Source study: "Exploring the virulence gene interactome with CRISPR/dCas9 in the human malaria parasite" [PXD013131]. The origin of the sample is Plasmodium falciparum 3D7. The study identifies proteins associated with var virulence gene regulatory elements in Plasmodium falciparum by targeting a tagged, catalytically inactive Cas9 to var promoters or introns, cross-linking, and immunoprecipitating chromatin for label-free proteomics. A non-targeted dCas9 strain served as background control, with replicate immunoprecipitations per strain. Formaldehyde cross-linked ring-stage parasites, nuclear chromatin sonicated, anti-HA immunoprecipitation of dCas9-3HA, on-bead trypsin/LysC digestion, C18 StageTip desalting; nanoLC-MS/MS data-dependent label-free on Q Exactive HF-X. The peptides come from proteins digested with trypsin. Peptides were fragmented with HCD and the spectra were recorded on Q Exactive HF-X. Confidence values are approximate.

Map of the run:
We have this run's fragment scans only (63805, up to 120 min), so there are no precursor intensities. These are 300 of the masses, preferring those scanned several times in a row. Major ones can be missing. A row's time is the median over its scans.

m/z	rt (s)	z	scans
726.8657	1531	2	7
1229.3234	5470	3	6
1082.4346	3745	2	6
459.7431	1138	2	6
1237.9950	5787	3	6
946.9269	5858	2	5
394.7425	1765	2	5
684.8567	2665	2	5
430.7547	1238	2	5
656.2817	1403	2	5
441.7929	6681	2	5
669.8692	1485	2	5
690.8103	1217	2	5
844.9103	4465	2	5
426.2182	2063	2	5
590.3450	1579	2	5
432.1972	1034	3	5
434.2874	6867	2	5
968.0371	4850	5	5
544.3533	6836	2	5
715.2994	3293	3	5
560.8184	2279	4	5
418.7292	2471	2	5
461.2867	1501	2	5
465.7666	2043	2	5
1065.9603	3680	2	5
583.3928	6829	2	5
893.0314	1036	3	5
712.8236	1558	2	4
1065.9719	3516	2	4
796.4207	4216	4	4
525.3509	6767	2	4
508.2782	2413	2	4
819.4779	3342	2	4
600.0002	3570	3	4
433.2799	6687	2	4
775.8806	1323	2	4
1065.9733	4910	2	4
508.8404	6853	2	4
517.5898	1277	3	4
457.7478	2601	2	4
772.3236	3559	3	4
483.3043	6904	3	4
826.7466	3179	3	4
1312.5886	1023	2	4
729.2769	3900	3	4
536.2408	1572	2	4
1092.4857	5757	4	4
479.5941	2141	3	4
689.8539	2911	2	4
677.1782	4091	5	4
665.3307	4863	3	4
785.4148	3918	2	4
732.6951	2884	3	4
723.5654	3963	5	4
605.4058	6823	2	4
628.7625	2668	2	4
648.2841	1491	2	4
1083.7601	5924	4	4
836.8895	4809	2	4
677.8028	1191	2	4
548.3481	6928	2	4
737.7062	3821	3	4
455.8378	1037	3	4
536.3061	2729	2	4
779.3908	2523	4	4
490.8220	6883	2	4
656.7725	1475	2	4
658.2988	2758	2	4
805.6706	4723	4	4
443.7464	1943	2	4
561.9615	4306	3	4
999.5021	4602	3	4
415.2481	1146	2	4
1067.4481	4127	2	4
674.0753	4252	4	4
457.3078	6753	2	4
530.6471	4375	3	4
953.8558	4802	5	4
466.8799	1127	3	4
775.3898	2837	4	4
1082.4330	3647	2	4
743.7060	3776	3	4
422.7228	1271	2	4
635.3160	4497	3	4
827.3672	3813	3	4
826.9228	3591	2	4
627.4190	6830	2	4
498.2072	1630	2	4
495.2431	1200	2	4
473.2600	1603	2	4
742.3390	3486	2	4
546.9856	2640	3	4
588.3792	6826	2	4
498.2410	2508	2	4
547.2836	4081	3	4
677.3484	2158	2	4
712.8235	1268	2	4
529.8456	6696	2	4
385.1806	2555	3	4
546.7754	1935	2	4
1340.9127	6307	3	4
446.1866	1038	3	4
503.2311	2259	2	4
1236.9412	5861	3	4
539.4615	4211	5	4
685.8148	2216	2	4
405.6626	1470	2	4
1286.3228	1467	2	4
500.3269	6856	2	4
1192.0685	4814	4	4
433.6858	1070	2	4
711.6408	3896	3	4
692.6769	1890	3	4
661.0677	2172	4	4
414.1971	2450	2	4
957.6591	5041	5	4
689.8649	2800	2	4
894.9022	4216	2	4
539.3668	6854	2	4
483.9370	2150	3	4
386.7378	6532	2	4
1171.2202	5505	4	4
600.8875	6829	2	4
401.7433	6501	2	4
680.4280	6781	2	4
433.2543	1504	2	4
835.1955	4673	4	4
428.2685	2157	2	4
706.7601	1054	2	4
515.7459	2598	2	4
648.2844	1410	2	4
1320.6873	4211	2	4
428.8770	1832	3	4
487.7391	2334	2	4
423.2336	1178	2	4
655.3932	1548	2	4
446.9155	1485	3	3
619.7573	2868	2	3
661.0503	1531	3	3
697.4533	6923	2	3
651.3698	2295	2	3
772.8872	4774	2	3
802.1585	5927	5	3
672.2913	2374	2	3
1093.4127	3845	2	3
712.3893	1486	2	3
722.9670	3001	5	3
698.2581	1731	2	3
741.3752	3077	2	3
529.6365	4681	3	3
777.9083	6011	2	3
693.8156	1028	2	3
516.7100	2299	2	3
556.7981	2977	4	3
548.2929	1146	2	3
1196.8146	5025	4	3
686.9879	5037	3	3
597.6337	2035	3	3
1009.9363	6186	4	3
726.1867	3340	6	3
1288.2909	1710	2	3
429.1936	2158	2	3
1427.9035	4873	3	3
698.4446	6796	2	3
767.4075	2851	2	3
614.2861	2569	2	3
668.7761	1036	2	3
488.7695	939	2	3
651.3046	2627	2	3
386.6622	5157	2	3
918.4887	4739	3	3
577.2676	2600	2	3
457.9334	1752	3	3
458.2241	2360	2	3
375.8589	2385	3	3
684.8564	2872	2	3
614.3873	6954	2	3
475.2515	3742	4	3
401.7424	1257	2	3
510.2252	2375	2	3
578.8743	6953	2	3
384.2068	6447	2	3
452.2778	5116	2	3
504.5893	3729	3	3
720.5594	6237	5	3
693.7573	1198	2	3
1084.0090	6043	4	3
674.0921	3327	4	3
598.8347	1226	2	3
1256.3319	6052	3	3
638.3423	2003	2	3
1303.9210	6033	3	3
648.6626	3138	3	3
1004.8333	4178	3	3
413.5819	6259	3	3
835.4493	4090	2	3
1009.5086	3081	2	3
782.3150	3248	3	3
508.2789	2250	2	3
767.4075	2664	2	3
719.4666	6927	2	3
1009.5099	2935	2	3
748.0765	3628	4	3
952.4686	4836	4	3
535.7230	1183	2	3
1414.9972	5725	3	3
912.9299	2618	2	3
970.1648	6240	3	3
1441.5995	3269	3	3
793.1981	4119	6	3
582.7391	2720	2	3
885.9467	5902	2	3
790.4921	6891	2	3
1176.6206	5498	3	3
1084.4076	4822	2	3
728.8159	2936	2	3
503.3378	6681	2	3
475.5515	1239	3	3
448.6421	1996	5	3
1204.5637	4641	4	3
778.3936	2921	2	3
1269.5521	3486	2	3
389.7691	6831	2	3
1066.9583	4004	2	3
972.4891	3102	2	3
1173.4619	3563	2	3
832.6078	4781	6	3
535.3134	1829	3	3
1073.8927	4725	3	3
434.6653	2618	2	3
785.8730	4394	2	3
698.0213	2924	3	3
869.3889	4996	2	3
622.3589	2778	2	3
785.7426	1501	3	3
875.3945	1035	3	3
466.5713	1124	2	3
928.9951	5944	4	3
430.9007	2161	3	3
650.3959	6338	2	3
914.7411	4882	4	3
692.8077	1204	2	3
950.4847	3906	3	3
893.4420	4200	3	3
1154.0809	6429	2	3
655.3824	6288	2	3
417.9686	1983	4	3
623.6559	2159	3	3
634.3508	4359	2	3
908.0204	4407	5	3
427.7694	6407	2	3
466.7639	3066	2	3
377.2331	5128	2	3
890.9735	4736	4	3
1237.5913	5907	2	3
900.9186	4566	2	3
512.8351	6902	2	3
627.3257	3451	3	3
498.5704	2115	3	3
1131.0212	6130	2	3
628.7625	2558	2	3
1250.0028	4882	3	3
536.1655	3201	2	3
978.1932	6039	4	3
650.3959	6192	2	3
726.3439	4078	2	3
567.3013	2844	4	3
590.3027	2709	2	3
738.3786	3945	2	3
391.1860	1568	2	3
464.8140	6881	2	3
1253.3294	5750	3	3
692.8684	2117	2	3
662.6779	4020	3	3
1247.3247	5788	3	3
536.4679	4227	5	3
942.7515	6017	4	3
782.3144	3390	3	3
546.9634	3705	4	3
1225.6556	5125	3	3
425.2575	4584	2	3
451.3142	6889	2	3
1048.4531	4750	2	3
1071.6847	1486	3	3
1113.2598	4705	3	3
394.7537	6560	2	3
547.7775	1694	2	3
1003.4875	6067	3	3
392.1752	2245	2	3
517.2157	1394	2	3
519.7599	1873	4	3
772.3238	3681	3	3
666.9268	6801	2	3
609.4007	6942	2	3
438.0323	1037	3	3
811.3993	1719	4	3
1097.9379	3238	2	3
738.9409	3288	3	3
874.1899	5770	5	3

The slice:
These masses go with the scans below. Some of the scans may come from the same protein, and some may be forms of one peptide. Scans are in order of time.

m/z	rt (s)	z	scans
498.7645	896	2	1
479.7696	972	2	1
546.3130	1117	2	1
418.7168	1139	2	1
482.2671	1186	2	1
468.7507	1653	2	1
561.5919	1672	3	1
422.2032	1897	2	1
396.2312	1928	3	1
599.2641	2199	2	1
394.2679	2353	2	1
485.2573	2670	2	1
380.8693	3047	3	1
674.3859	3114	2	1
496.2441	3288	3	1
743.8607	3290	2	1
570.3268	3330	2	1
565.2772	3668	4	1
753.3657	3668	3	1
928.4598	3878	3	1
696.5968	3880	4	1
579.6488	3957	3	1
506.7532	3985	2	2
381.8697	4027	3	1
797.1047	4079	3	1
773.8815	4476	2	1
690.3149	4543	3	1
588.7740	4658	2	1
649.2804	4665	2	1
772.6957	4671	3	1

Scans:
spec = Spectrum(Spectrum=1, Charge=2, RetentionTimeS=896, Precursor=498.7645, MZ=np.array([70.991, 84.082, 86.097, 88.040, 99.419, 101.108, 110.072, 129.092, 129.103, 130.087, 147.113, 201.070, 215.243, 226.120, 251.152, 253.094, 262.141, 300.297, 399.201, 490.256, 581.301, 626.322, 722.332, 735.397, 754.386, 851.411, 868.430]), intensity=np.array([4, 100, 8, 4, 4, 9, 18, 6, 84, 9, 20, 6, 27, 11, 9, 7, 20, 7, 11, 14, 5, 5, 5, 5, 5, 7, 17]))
Interpreted peaks:
84.082	imm K-NH3
86.097	imm L/I
88.040	imm D
101.108	a1
110.072	imm H
129.103	y1-H2O
130.087	y1-NH3
147.113	y1
226.120	b2-NH3
262.141	y2
399.201	y3
490.256	parent-NH3^2
581.301	b5-NH3
626.322	y5
735.397	b6
754.386	y6
851.411	y7-NH3
868.430	y7
Candidate: KNQNLHDK
Posterior probability: 99%

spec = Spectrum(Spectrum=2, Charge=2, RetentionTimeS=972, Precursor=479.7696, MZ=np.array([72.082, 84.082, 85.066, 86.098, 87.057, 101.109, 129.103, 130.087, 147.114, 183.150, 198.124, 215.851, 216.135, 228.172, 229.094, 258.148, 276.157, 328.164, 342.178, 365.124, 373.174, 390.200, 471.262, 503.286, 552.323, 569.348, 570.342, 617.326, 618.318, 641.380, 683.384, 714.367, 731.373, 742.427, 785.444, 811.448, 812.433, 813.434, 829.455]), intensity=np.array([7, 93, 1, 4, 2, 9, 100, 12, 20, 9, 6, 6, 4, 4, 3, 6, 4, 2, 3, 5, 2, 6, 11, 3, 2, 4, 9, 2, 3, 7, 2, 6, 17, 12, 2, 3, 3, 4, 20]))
Interpreted peaks:
72.082	imm V
84.082	imm K-NH3
86.098	imm L/I
87.057	imm N
101.109	a1
129.103	y1-H2O
130.087	y1-NH3
147.114	y1
228.172	b2
258.148	y2-H2O
276.157	y2
328.164	int VNN
342.178	int NNL
373.174	y3-NH3
390.200	y3
471.262	parent-NH3^2
503.286	y4
552.323	b5-NH3
569.348	b5
617.326	y5
683.384	b6
731.373	y6
812.433	b7
Candidate: KVNNLNEK
Posterior probability: 99%

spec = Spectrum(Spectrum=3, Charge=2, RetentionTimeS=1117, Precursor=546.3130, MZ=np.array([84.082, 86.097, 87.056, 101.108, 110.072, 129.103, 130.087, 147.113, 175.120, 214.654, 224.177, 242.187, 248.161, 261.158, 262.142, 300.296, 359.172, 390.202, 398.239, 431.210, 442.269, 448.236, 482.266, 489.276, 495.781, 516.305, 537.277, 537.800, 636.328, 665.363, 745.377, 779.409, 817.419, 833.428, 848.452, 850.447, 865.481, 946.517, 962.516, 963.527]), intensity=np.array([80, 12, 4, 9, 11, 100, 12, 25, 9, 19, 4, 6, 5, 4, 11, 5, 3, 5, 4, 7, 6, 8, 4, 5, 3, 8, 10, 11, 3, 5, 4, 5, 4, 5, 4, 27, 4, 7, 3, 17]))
Interpreted peaks:
84.082	imm K-NH3
86.097	imm L/I
87.056	imm N
101.108	a1
129.103	y1-H2O
130.087	y1-NH3
147.113	y1
224.177	b2-H2O
242.187	b2
262.142	y2
390.202	y3
482.266	y8^2
537.277	y4
537.800	parent-NH3^2
665.363	y5
779.409	y6
833.428	y7-NH3
850.447	y7
946.517	y8-NH3
963.527	y8
Candidate: KLANKFQDK
Posterior probability: 99%

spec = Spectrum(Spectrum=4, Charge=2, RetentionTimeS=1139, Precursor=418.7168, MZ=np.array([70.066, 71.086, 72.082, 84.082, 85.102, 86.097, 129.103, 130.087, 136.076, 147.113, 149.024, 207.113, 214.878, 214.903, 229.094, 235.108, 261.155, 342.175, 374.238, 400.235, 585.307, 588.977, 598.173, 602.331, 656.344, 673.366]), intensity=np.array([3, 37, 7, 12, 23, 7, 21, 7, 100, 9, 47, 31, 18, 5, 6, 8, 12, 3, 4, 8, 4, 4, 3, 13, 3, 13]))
Interpreted peaks:
84.082	imm K-NH3
86.097	imm L/I
129.103	y1-H2O
130.087	y1-NH3
136.076	imm Y
147.113	y1
207.113	a2
229.094	int NN
235.108	b2
261.155	y2
374.238	y3
585.307	y5-NH3
602.331	y5
656.344	y6-NH3
673.366	y6
Candidate: YANNINK
Posterior probability: 99%

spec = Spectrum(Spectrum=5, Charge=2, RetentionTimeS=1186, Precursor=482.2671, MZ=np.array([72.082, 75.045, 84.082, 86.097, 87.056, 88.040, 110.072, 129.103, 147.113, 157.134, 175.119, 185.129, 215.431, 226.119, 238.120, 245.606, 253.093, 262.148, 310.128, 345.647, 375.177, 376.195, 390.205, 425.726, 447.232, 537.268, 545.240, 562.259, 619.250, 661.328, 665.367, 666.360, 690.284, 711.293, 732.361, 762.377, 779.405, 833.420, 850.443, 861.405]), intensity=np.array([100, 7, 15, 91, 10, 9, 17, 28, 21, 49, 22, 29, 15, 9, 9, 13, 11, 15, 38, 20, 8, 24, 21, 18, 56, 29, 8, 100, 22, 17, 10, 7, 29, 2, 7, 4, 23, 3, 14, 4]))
Against scan 3, this peptide measures about 128.09 Da lighter. Recurring here: scan 3's y1, y4, y5, y6 and y7.
Interpreted peaks:
84.082	imm K-NH3
86.097	imm L/I
87.056	imm N
88.040	imm D
129.103	y1-H2O
147.113	y1
157.134	a2
185.129	b2
425.726	y7^2
537.268	y4
665.367	y5
762.377	y6-NH3
779.405	y6
833.420	y7-NH3
850.443	y7
Candidate: LANKFQDK
Posterior probability: 99%

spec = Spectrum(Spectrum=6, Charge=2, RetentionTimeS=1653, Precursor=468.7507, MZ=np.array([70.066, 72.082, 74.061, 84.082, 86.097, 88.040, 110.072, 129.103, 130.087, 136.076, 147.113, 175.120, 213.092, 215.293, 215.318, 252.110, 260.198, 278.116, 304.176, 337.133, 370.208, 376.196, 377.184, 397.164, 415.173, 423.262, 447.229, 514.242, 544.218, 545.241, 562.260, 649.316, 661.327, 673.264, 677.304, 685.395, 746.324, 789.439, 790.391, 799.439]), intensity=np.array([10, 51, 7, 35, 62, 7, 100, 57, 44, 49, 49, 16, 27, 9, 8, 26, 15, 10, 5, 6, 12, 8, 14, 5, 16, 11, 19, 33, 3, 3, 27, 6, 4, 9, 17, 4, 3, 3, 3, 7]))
Interpreted peaks:
72.082	imm V
84.082	imm K-NH3
86.097	imm L/I
110.072	imm H
129.103	y1-H2O
130.087	y1-NH3
136.076	imm Y
147.113	y1
252.110	b2
260.198	y2
278.116	int NY
377.184	int NYV
397.164	b3-H2O
415.173	b3
423.262	y3
514.242	b4
649.316	a5
677.304	b5
685.395	y5
790.391	b6
799.439	y6
Candidate: HNYVYLK
Posterior probability: 99%

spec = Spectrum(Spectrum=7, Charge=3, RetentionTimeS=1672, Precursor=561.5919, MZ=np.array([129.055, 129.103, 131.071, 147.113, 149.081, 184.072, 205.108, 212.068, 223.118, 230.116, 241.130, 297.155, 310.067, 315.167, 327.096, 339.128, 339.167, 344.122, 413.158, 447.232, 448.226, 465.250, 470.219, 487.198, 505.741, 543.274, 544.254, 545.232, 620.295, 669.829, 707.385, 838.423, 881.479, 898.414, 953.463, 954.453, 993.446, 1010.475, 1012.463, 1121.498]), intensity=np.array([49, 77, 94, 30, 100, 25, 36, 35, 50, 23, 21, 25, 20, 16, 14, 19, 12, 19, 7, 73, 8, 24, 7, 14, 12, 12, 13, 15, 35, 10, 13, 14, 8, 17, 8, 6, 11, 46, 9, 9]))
Interpreted peaks:
129.103	y1-H2O
147.113	y1
212.068	b2-NH3
327.096	b3-NH3
344.122	b3
465.250	y4
505.741	y9^2
620.295	y11^2
669.829	y12^2
707.385	y6
838.423	y7
953.463	y8
993.446	y9-NH3
1010.475	y9
1121.498	y10-NH3
Candidate: NNDVTQGDMNKGFNK at M+1
Posterior probability: 99%

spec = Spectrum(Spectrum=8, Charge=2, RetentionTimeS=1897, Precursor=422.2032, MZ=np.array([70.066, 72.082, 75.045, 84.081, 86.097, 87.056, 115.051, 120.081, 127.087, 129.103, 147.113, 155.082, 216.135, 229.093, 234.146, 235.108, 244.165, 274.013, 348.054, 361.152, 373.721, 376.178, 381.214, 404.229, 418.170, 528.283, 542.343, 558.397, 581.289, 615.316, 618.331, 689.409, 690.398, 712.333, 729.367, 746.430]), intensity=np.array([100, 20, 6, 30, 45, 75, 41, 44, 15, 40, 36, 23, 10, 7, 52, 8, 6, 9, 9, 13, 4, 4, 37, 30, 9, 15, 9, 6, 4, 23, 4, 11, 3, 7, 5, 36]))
Interpreted peaks:
84.081	imm K-NH3
87.056	a2
115.051	b2
120.081	imm F
129.103	y1-H2O
147.113	y1
216.135	y2-H2O
229.093	b3
234.146	y2
235.108	int SF
381.214	y3
528.283	y4
615.316	y5
712.333	y6-NH3
Candidate: GGNSFFSK
Posterior probability: 99%

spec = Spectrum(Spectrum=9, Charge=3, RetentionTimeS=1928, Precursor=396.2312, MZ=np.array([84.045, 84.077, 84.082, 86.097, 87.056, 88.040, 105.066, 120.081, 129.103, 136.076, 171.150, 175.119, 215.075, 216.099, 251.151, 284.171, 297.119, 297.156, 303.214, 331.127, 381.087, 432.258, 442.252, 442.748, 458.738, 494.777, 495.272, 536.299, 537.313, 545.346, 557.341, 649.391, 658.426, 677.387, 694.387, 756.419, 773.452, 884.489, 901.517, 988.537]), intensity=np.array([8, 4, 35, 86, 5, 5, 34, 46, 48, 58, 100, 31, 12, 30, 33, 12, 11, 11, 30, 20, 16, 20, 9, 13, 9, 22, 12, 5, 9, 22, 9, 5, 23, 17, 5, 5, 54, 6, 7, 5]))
Interpreted peaks:
84.045	imm E-H2O
84.082	imm K-NH3
86.097	imm L/I
88.040	imm D
171.150	a2
175.119	y1
216.099	int SQ
303.214	y2
331.127	int SQD
432.258	y3
442.252	y7-H2O^2
442.748	y7-NH3^2
494.777	y8^2
545.346	y4
658.426	y5
756.419	y6-NH3
773.452	y6
884.489	b8
901.517	y7
988.537	y8
Candidate: VVSQDLLEKR
Posterior probability: 99%

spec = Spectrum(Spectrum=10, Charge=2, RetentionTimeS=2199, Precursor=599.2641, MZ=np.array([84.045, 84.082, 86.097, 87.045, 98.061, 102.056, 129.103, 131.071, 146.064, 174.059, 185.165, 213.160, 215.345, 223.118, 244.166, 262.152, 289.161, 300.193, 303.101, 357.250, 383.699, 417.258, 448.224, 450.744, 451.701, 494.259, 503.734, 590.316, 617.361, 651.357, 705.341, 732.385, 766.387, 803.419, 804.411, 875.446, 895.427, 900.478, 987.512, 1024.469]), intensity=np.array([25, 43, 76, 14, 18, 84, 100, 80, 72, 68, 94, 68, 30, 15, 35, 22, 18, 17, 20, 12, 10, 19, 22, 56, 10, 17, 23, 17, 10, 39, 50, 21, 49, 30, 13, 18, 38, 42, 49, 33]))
Interpreted peaks:
84.045	imm E-H2O
84.082	imm K-NH3
102.056	imm E
146.064	a1
174.059	b1
289.161	y2
303.101	b2
383.699	y6^2
417.258	y3
448.224	y7^2
503.734	y8-H2O^2
651.357	y5
766.387	y6
895.427	y7
1024.469	y8
Candidate: [+42.0106]-MEEDSFKNR
Posterior probability: 99%

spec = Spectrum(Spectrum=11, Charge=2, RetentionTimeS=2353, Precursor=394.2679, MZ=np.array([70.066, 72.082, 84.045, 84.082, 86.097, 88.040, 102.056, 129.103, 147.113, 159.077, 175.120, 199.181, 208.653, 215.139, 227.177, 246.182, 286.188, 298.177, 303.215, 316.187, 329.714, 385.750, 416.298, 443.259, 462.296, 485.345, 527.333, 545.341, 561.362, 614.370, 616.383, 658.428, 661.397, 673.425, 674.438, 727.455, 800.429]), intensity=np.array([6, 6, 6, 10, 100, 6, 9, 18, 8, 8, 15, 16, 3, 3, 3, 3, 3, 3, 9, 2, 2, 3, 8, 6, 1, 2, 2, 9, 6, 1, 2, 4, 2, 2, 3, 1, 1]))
Interpreted peaks:
72.082	imm V
84.082	imm K-NH3
86.097	imm L/I
129.103	y1-H2O
147.113	y1
199.181	a2
215.139	int IT
227.177	b2
246.182	y2
298.177	int ITT-H2O
316.187	int ITT
561.362	y5
Candidate: LITTIVK
Posterior probability: 90%

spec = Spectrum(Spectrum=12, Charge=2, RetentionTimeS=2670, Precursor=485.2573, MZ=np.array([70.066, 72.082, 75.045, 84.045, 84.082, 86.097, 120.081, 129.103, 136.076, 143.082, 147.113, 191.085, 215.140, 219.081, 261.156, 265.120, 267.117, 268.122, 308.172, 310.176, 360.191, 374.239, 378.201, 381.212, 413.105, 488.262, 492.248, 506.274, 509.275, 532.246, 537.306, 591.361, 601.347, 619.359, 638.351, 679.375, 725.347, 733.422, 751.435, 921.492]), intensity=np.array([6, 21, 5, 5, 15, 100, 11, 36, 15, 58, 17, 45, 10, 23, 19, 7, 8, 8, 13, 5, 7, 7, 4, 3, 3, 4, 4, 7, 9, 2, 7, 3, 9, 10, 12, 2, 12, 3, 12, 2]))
Interpreted peaks:
84.082	imm K-NH3
86.097	imm L/I
129.103	y1-H2O
136.076	imm Y
147.113	y1
191.085	a2
215.140	int LT
219.081	b2
261.156	y2
265.120	int TY
360.191	int LTY-H2O
374.239	y3
378.201	int LTY
492.248	int TYIN
537.306	y4
638.351	y5
733.422	y6-H2O
751.435	y6
Candidate: SMLTYINK
Posterior probability: 99%

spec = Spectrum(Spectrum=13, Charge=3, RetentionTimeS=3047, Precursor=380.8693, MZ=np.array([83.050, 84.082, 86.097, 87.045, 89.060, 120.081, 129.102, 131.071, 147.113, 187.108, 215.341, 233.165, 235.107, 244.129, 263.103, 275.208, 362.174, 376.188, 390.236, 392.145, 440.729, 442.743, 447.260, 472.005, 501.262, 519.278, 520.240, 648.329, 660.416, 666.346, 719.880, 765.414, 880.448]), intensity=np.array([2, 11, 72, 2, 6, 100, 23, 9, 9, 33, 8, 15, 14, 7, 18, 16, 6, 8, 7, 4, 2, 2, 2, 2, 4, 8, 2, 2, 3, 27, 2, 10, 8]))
Interpreted peaks:
84.082	imm K-NH3
86.097	imm L/I
120.081	imm F
129.102	y1-H2O
147.113	y1
187.108	y3-NH3^2
233.165	a2
235.107	int FD-CO
244.129	int DK
263.103	int FD
275.208	y2
362.174	int FDV
376.188	b3
390.236	y3
392.145	int FED
440.729	y7^2
519.278	y4
520.240	int FEDK
666.346	y5
765.414	y6
880.448	y7
Candidate: LFDVFEDKK
Posterior probability: 99%

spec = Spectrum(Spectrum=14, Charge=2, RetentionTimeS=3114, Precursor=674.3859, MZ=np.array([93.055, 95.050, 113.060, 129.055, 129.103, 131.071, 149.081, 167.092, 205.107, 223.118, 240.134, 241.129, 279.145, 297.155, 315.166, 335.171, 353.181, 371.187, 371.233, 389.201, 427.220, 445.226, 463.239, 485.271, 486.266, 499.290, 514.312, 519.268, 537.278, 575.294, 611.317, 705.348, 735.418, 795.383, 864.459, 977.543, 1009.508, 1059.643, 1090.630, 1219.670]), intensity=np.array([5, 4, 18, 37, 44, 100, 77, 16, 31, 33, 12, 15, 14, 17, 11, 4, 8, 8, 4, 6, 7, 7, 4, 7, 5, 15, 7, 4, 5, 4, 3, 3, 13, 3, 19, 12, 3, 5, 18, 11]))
Interpreted peaks:
240.134	b2-H2O
371.233	b3
735.418	y6
864.459	y7
977.543	y8
1090.630	y9
1219.670	y10
Candidate: KELIEGYNILR
Posterior probability: 90%

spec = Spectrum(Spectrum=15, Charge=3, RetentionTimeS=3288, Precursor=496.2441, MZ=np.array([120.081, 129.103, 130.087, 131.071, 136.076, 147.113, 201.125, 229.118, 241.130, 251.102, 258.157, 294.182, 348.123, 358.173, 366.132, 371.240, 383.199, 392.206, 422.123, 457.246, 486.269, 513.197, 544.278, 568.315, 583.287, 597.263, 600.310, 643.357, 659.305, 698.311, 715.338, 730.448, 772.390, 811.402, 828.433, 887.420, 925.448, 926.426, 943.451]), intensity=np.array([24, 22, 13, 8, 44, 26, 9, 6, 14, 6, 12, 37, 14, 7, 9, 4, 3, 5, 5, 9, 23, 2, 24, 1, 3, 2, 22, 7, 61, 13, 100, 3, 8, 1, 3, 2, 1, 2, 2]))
Interpreted peaks:
120.081	imm F
129.103	y1-H2O
130.087	y1-NH3
136.076	imm Y
147.113	y1
201.125	int LD-CO
229.118	int LD
241.130	b2-NH3
251.102	int SY
258.157	b2
294.182	y2
348.123	int DSY-H2O
358.173	b6^2
366.132	int DSY
371.240	b3
457.246	y3
486.269	b4
513.197	int DSYF
544.278	y4
583.287	b5-NH3
600.310	b5
659.305	y5
698.311	b6-NH3
715.338	b6
772.390	y6
811.402	b7-NH3
887.420	y7
925.448	b8-H2O
926.426	b8-NH3
943.451	b8
Candidate: TRLDNDLDSYFK
Posterior probability: 99%

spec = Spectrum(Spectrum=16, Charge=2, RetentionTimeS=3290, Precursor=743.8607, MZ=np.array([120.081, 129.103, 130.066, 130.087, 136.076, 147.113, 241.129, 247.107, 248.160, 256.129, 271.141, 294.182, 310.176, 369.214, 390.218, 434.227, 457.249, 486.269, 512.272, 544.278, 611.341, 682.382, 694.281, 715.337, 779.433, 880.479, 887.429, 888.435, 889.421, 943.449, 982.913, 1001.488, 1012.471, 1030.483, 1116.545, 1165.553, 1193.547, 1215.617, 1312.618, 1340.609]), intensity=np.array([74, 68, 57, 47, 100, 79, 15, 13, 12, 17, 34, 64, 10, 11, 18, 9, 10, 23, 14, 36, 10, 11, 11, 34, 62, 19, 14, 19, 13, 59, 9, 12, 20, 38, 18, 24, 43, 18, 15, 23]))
Same neutral mass as scan 15, in a different charge state and at about the same time. Shared peaks include scan 15's b4, b6, b8, y1, y2, y3 and y4.
Interpreted peaks:
120.081	imm F
129.103	y1-H2O
130.087	y1-NH3
136.076	imm Y
147.113	y1
241.129	b2-NH3
294.182	y2
457.249	y3
486.269	b4
544.278	y4
715.337	b6
943.449	b8
1012.471	b9-H2O
1030.483	b9
1165.553	a10
1193.547	b10
1312.618	a11
1340.609	b11
Candidate: TRLDNDLDSYFK
Posterior probability: 99%

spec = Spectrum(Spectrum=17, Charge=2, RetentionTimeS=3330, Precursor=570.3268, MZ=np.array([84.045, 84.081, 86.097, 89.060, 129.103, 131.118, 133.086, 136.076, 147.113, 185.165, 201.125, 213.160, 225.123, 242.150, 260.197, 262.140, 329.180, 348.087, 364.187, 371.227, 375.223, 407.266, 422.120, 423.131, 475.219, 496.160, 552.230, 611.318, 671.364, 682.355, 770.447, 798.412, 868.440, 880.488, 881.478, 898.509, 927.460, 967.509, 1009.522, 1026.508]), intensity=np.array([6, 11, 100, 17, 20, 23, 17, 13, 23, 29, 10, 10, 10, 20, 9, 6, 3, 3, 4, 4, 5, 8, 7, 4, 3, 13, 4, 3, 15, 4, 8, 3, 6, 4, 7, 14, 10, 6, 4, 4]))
Interpreted peaks:
84.045	imm Q-NH3
84.081	imm K-NH3
86.097	imm L/I
129.103	y1-H2O
136.076	imm Y
147.113	y1
201.125	int SI
225.123	b2-NH3
242.150	b2
260.197	y2
329.180	int QSI
364.187	int SIY
407.266	y3
770.447	y6
880.488	y7-H2O
881.478	y7-NH3
898.509	y7
Candidate: LQQSIYFIK
Posterior probability: 99%

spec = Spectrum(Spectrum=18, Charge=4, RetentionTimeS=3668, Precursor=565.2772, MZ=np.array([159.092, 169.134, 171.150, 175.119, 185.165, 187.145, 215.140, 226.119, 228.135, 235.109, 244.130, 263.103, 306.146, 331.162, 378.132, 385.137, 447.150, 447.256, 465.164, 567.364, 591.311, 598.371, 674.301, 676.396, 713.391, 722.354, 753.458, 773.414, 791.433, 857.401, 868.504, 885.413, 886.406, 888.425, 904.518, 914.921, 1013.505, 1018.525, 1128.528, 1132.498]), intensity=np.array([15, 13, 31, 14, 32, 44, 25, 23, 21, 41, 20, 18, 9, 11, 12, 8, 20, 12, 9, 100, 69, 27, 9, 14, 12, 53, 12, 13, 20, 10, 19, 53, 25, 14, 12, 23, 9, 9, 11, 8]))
Interpreted peaks:
187.145	a2
215.140	b2
331.162	int SKD
447.256	y4
591.311	y6
722.354	y7
773.414	b7
857.401	y15^2
885.413	y8
888.425	b8
914.921	y16^2
1013.505	y9
1128.528	y10
Candidate: LTSKDLDDELDKYMGSSNVK
Posterior probability: 99%

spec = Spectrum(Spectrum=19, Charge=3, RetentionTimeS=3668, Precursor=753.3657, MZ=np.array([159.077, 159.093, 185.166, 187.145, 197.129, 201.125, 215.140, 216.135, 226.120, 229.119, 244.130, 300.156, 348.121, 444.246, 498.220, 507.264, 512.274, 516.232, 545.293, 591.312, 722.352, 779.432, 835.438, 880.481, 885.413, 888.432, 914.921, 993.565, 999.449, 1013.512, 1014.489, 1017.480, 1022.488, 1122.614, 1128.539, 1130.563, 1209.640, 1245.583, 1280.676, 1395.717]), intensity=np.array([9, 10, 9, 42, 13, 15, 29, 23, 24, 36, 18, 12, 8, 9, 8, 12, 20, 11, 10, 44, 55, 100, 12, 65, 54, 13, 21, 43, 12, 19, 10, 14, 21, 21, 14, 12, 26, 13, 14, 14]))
The same neutral mass as scan 18, in a different charge state and at about the same time. The peaks in common include that scan's b2, b8, y6, y7, y8, y9, y10 and y16^2.
Interpreted peaks:
187.145	a2
197.129	b2-H2O
201.125	int DL-CO
215.140	b2
216.135	int SK
229.119	int DL
244.130	int KD
444.246	int SKDL
507.264	y9^2
545.293	b5
591.312	y6
722.352	y7
885.413	y8
888.432	b8
914.921	y16^2
1013.512	y9
1017.480	b9
1022.488	y18^2
1128.539	y10
1130.563	b10
1245.583	b11
Candidate: LTSKDLDDELDKYMGSSNVK
Posterior probability: 99%

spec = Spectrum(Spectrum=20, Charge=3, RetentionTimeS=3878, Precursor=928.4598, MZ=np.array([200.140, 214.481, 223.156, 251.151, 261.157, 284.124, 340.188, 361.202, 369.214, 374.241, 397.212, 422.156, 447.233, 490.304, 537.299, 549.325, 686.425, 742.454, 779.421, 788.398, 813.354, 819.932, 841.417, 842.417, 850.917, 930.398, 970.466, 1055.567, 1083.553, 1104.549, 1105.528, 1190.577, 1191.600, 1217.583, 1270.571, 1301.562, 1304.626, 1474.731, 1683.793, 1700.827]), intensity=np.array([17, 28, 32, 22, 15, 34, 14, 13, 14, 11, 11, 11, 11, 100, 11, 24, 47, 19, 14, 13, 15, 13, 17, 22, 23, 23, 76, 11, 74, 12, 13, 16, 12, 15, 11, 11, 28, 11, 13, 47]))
Interpreted peaks:
223.156	a2
251.151	b2
261.157	y2
284.124	int PEG
340.188	int EIP
361.202	b3-H2O
374.241	y3
397.212	int IPEG
422.156	int YEE
537.299	y4
549.325	b5
788.398	y6
841.417	b7
842.417	y15-NH3^2
850.917	y15^2
970.466	b8
1083.553	b9
1217.583	y10
1304.626	y11
1474.731	y13
1683.793	y15-NH3
1700.827	y15
Candidate: HIQGIYEEIPEGLSNSVENHYLNK
Posterior probability: 99%

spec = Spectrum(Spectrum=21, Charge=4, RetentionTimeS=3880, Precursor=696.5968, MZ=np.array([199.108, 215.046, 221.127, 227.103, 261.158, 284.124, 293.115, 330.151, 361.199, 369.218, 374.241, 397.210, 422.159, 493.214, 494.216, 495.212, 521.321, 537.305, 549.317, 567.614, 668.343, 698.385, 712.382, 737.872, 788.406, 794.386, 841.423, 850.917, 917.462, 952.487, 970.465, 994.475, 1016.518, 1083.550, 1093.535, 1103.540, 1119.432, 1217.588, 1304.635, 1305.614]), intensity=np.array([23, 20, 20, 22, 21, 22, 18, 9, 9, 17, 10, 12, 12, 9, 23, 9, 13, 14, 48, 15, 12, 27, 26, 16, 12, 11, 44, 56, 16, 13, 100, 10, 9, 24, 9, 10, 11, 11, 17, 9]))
Same neutral mass as scan 20, at another charge and at about the same time. The peaks in common include that scan's b9, y2, y3, y4, y6, y10, y11 and y15^2.
Interpreted peaks:
199.108	int PE-CO
227.103	int PE
261.158	y2
284.124	int PEG
293.115	int YE
361.199	b3-H2O
374.241	y3
397.210	int IPEG
422.159	int YEE
521.321	a5
537.305	y4
549.317	b5
567.614	y15^3
712.382	b6
737.872	y13^2
788.406	y6
841.423	b7
850.917	y15^2
970.465	b8
1016.518	y8
1083.550	b9
1103.540	y9
1217.588	y10
1304.635	y11
Candidate: HIQGIYEEIPEGLSNSVENHYLNK
Posterior probability: 99%

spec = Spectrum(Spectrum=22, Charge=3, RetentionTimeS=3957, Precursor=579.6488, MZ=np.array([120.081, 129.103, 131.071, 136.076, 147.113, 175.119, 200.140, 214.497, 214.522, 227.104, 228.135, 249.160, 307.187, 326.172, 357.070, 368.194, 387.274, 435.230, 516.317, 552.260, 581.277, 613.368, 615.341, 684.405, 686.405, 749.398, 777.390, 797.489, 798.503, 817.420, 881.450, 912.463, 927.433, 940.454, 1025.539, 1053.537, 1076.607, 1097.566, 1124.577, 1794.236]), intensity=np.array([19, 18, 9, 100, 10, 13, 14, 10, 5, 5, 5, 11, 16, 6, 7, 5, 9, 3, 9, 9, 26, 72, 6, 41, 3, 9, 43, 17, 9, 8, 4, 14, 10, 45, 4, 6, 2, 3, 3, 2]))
Interpreted peaks:
136.076	imm Y
175.119	y1
227.104	int PE
307.187	y5^2
326.172	int PEV
368.194	b3-NH3
387.274	y3
516.317	y4
613.368	y5
684.405	y6
749.398	a7
777.390	b7
797.489	y7
912.463	a8
940.454	b8
1025.539	a9
1053.537	b9
1124.577	b10
Candidate: DRLGTAYYIAPEVLR
Posterior probability: 99%

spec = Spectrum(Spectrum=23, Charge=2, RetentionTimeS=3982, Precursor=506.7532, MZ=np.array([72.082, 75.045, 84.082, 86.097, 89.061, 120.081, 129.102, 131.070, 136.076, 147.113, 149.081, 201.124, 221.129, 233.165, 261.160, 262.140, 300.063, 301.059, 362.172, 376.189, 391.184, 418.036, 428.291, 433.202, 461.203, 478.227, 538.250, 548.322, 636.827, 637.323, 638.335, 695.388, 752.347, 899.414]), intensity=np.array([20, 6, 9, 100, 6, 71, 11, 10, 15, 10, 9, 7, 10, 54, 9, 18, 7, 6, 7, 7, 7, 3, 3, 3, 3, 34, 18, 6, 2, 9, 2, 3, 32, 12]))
Compared with scan 13, the neutral mass is about 128.09 Da lighter. Shared peaks include that scan's b3 and y1. Moved by the same mass: scan 13's y3 to 262.140 (y2 here), y4 to 391.184 (y3 here), y5 to 538.250 (y4 here), y6 to 637.323 (y5 here), y7 to 752.347 (y6 here).
Interpreted peaks:
72.082	imm V
84.082	imm K-NH3
86.097	imm L/I
120.081	imm F
129.102	y1-H2O
147.113	y1
233.165	a2
261.160	b2
262.140	y2
362.172	int FDV
376.189	b3
391.184	y3
538.250	y4
637.323	y5
752.347	y6
899.414	y7
Candidate: LFDVFEDK
Posterior probability: 99%

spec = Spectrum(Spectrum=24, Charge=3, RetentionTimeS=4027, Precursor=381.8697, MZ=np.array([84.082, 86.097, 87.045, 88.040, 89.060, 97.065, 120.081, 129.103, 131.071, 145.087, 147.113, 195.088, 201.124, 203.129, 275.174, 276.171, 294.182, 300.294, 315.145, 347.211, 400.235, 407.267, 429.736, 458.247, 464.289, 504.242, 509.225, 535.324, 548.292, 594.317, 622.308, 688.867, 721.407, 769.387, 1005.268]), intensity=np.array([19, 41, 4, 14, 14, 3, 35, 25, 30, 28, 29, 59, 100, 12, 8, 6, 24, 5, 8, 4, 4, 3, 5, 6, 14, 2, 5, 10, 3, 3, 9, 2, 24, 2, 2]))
Interpreted peaks:
84.082	imm K-NH3
86.097	imm L/I
88.040	a1
120.081	imm F
129.103	y1-H2O
147.113	y1
195.088	int GH
201.124	a2
276.171	y2-H2O
294.182	y2
315.145	int WAG
407.267	y3
429.736	y7^2
458.247	y8^2
464.289	y4
535.324	y5
721.407	y6
Candidate: DLGHWAGLFK
Posterior probability: 99%

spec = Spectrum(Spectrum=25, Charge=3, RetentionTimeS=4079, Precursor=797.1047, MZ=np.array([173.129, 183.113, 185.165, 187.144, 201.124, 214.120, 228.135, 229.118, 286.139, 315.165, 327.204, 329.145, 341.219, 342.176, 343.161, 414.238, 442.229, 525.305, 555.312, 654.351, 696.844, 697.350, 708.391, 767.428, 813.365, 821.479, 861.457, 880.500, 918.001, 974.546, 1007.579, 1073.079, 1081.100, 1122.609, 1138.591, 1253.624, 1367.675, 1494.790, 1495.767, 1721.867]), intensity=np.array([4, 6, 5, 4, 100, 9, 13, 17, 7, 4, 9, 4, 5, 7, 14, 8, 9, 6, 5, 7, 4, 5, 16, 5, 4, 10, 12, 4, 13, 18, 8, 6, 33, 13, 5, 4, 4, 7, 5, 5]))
Interpreted peaks:
201.124	a2
214.120	int GGV
229.118	b2
286.139	b3
315.165	a4
327.204	int IGGV
341.219	int ILN
343.161	b4
442.229	b5
525.305	y4
555.312	b6
654.351	y5
767.428	y6
861.457	y14^2
880.500	y7
918.001	y15^2
974.546	y16^2
1081.100	y19^2
1138.591	y9
1494.790	y12
Candidate: DIGGVILNINNKEELIESYKK
Posterior probability: 99%
Further peaks fit a co-eluting peptide: INNMDSVLPTSLYK, 2+, precursor 797.91. Ions: b2 228.135, b3 342.176, y6 708.391, y7 821.479, y9 1007.579, y10 1122.609

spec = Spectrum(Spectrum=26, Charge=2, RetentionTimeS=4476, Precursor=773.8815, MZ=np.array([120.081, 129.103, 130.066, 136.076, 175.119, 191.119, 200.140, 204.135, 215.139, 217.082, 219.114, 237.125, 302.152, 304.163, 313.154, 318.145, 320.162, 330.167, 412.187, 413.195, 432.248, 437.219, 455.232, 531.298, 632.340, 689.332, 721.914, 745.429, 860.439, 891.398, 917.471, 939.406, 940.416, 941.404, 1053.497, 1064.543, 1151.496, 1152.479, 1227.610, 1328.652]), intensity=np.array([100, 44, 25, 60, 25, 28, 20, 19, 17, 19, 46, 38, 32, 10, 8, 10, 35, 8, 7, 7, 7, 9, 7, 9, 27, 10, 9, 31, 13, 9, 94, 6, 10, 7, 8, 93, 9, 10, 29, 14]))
Interpreted peaks:
120.081	imm F
136.076	imm Y
175.119	y1
191.119	a2
215.139	int IT
219.114	b2
302.152	b3-H2O
304.163	y2
320.162	b3
330.167	int DIT
412.187	int TYF
531.298	y4
632.340	y5
745.429	y6
917.471	y8
1064.543	y9
1227.610	y10
1328.652	y11
Candidate: FATYFGDITNIER
Posterior probability: 99%

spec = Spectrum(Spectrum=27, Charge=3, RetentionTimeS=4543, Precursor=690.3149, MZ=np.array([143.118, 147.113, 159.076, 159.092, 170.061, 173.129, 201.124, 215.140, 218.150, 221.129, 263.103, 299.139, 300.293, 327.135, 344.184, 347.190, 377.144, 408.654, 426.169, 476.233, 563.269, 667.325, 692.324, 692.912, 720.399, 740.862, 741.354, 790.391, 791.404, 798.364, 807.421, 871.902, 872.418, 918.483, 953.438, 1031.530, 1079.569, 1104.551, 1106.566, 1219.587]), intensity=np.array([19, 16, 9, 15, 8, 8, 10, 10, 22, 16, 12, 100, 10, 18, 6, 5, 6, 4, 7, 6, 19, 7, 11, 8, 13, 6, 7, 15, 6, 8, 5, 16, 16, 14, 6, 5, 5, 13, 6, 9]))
Interpreted peaks:
147.113	y1
159.092	imm W
201.124	y2-NH3
218.150	y2
263.103	int FD
299.139	a2
327.135	b2
347.190	y3
377.144	int DFN
476.233	y4
563.269	y5
667.325	y11^2
740.862	y12^2
790.391	y7
798.364	y13^2
871.902	y14^2
918.483	y8
953.438	y15^2
1104.551	y9
1219.587	y10
Candidate: YYFDFNDWKNISEEAK
Posterior probability: 99%

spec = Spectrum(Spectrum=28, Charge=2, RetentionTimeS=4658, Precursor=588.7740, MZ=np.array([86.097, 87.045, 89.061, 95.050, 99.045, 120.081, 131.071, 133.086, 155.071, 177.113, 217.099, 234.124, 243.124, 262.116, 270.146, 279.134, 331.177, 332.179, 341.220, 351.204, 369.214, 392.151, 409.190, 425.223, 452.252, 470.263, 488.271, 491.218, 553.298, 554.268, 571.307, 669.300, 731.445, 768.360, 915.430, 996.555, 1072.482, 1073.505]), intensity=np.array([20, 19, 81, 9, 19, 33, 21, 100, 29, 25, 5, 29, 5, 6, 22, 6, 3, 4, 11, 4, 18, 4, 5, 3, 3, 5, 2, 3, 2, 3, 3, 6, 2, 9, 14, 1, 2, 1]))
Interpreted peaks:
120.081	imm F
234.124	a2
262.116	b2
409.190	b3
425.223	y3
554.268	y4
669.300	y5
768.360	y6
915.430	y7
Candidate: NFFVDEFMK
Posterior probability: 99%

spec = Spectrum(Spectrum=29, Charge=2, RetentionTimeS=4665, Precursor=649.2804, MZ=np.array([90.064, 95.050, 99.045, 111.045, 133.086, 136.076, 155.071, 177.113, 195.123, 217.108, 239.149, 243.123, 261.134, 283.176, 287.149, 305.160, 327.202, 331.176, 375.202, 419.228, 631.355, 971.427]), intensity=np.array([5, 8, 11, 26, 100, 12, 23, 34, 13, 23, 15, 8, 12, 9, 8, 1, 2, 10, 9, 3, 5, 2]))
Interpreted peaks:
136.076	imm Y
971.427	y7
Candidate: YYFDFNDWK
Posterior probability: 60%

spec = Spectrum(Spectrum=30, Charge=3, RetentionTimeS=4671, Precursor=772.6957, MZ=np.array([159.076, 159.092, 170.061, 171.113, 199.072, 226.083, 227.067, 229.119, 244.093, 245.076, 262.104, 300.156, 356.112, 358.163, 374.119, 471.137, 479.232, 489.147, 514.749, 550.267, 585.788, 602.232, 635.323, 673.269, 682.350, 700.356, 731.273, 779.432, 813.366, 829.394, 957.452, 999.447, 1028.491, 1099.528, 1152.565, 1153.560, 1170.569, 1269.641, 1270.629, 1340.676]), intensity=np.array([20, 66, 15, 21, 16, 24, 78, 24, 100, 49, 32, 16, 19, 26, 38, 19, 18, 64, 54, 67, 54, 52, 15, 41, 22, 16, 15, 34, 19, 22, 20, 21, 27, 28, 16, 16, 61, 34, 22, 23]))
Interpreted peaks:
171.113	int AV
229.119	int ID
244.093	y2-H2O
245.076	y2-NH3
262.104	y2
300.156	int AID
356.112	int DEE-H2O
358.163	y3-NH3
374.119	int DEE
479.232	b8^2
489.147	int DEED
514.749	b9^2
550.267	b10^2
585.788	b11^2
602.232	y5-NH3
635.323	b12^2
682.350	b6-H2O
700.356	b6
731.273	y6-NH3
829.394	b7
957.452	b8
1028.491	b9
1099.528	b10
1152.565	b11-H2O
1153.560	b11-H2O iso1
1170.569	b11
1269.641	b12
1340.676	b13
Candidate: EAEKELEQAAAVAIDEEDIEN
Posterior probability: 90%

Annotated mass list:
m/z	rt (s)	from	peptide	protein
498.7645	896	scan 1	KNQNLHDK	FoP domain-containing protein, putative (C0H4F1)
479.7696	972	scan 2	KVNNLNEK	60S ribosomal protein L13, putative (Q8IJZ7)
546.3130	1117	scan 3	KLANKFQDK	FoP domain-containing protein, putative (C0H4F1)
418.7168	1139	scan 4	YANNINK	CDPK1
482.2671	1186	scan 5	LANKFQDK	FoP domain-containing protein, putative (C0H4F1)
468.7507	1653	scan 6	HNYVYLK	Succinyl-CoA ligase, putative (Q8IL89)
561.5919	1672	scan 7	NNDVTQGDMNKGFNK at M+1	FoP domain-containing protein, putative (C0H4F1)
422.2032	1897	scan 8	GGNSFFSK	FoP domain-containing protein, putative (C0H4F1)
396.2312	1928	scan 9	VVSQDLLEKR	Uncharacterized protein (Q8IJR2)
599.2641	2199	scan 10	[+42.0106]-MEEDSFKNR	Replication factor C subunit 4, putative (Q8I512)
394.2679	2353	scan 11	LITTIVK	Succinyl-CoA ligase, putative (Q8IL89)
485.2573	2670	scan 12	SMLTYINK	Uncharacterized protein (Q8IJR2)
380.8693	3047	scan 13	LFDVFEDKK	CDPK1
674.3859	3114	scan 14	KELIEGYNILR	CDPK1
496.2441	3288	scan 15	TRLDNDLDSYFK	FoP domain-containing protein, putative (C0H4F1)
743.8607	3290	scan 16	TRLDNDLDSYFK	FoP domain-containing protein, putative (C0H4F1)
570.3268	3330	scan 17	LQQSIYFIK	Uncharacterized protein (Q8IJR2)
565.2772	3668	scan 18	LTSKDLDDELDKYMGSSNVK	FoP domain-containing protein, putative (C0H4F1)
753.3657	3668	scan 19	LTSKDLDDELDKYMGSSNVK	FoP domain-containing protein, putative (C0H4F1)
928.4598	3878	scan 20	HIQGIYEEIPEGLSNSVENHYLNK	Succinyl-CoA ligase, putative (Q8IL89)
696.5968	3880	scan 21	HIQGIYEEIPEGLSNSVENHYLNK	Succinyl-CoA ligase, putative (Q8IL89)
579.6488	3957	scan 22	DRLGTAYYIAPEVLR	CDPK1
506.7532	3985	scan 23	LFDVFEDK	CDPK1
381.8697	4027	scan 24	DLGHWAGLFK	RPS12
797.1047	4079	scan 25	DIGGVILNINNKEELIESYKK	Succinyl-CoA ligase, putative (Q8IL89)
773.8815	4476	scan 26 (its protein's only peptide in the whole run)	FATYFGDITNIER	Clathrin adaptor domain-containing protein, putative (Q8I4W9) (rests on one peptide)
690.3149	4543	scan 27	YYFDFNDWKNISEEAK	CDPK1
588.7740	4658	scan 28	NFFVDEFMK	Exported protein 3 (Q8IJF6)
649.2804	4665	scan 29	YYFDFNDWK (uncertain)	CDPK1, if the peptide is right
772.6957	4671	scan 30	EAEKELEQAAAVAIDEEDIEN	GTP-binding nuclear protein Ran (P38545)

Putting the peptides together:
- Scans 1, 3, 5, 7, 8, 15, 16, 18 and 19: 7 peptides of FoP domain-containing protein, putative (PF3D7_0519700, C0H4F1). These scans cover residues 74-81, 85-93, 132-139 and 143-189 of its 192 residues.
- Scans 4, 13, 14, 22, 23 and 27: 6 peptides of Calcium-dependent protein kinase 1 (CDPK1, P62344). These scans cover residues 131-139, 227-241, 284-299, 328-334 and 395-405 of its 524 residues. Scan 29 may belong here too.
- Scans 6, 11, 20, 21 and 25: 4 peptides of Succinyl-CoA ligase, putative (PF3D7_1437700, Q8IL89). These scans cover residues 488-511, 601-621, 721-727 and 937-943 of its 973 residues.
- Scans 9, 12 and 17: 3 peptides of Uncharacterized protein (PF3D7_1013300, Q8IJR2). These scans cover residues 179-188, 201-209 and 505-512 of its 628 residues.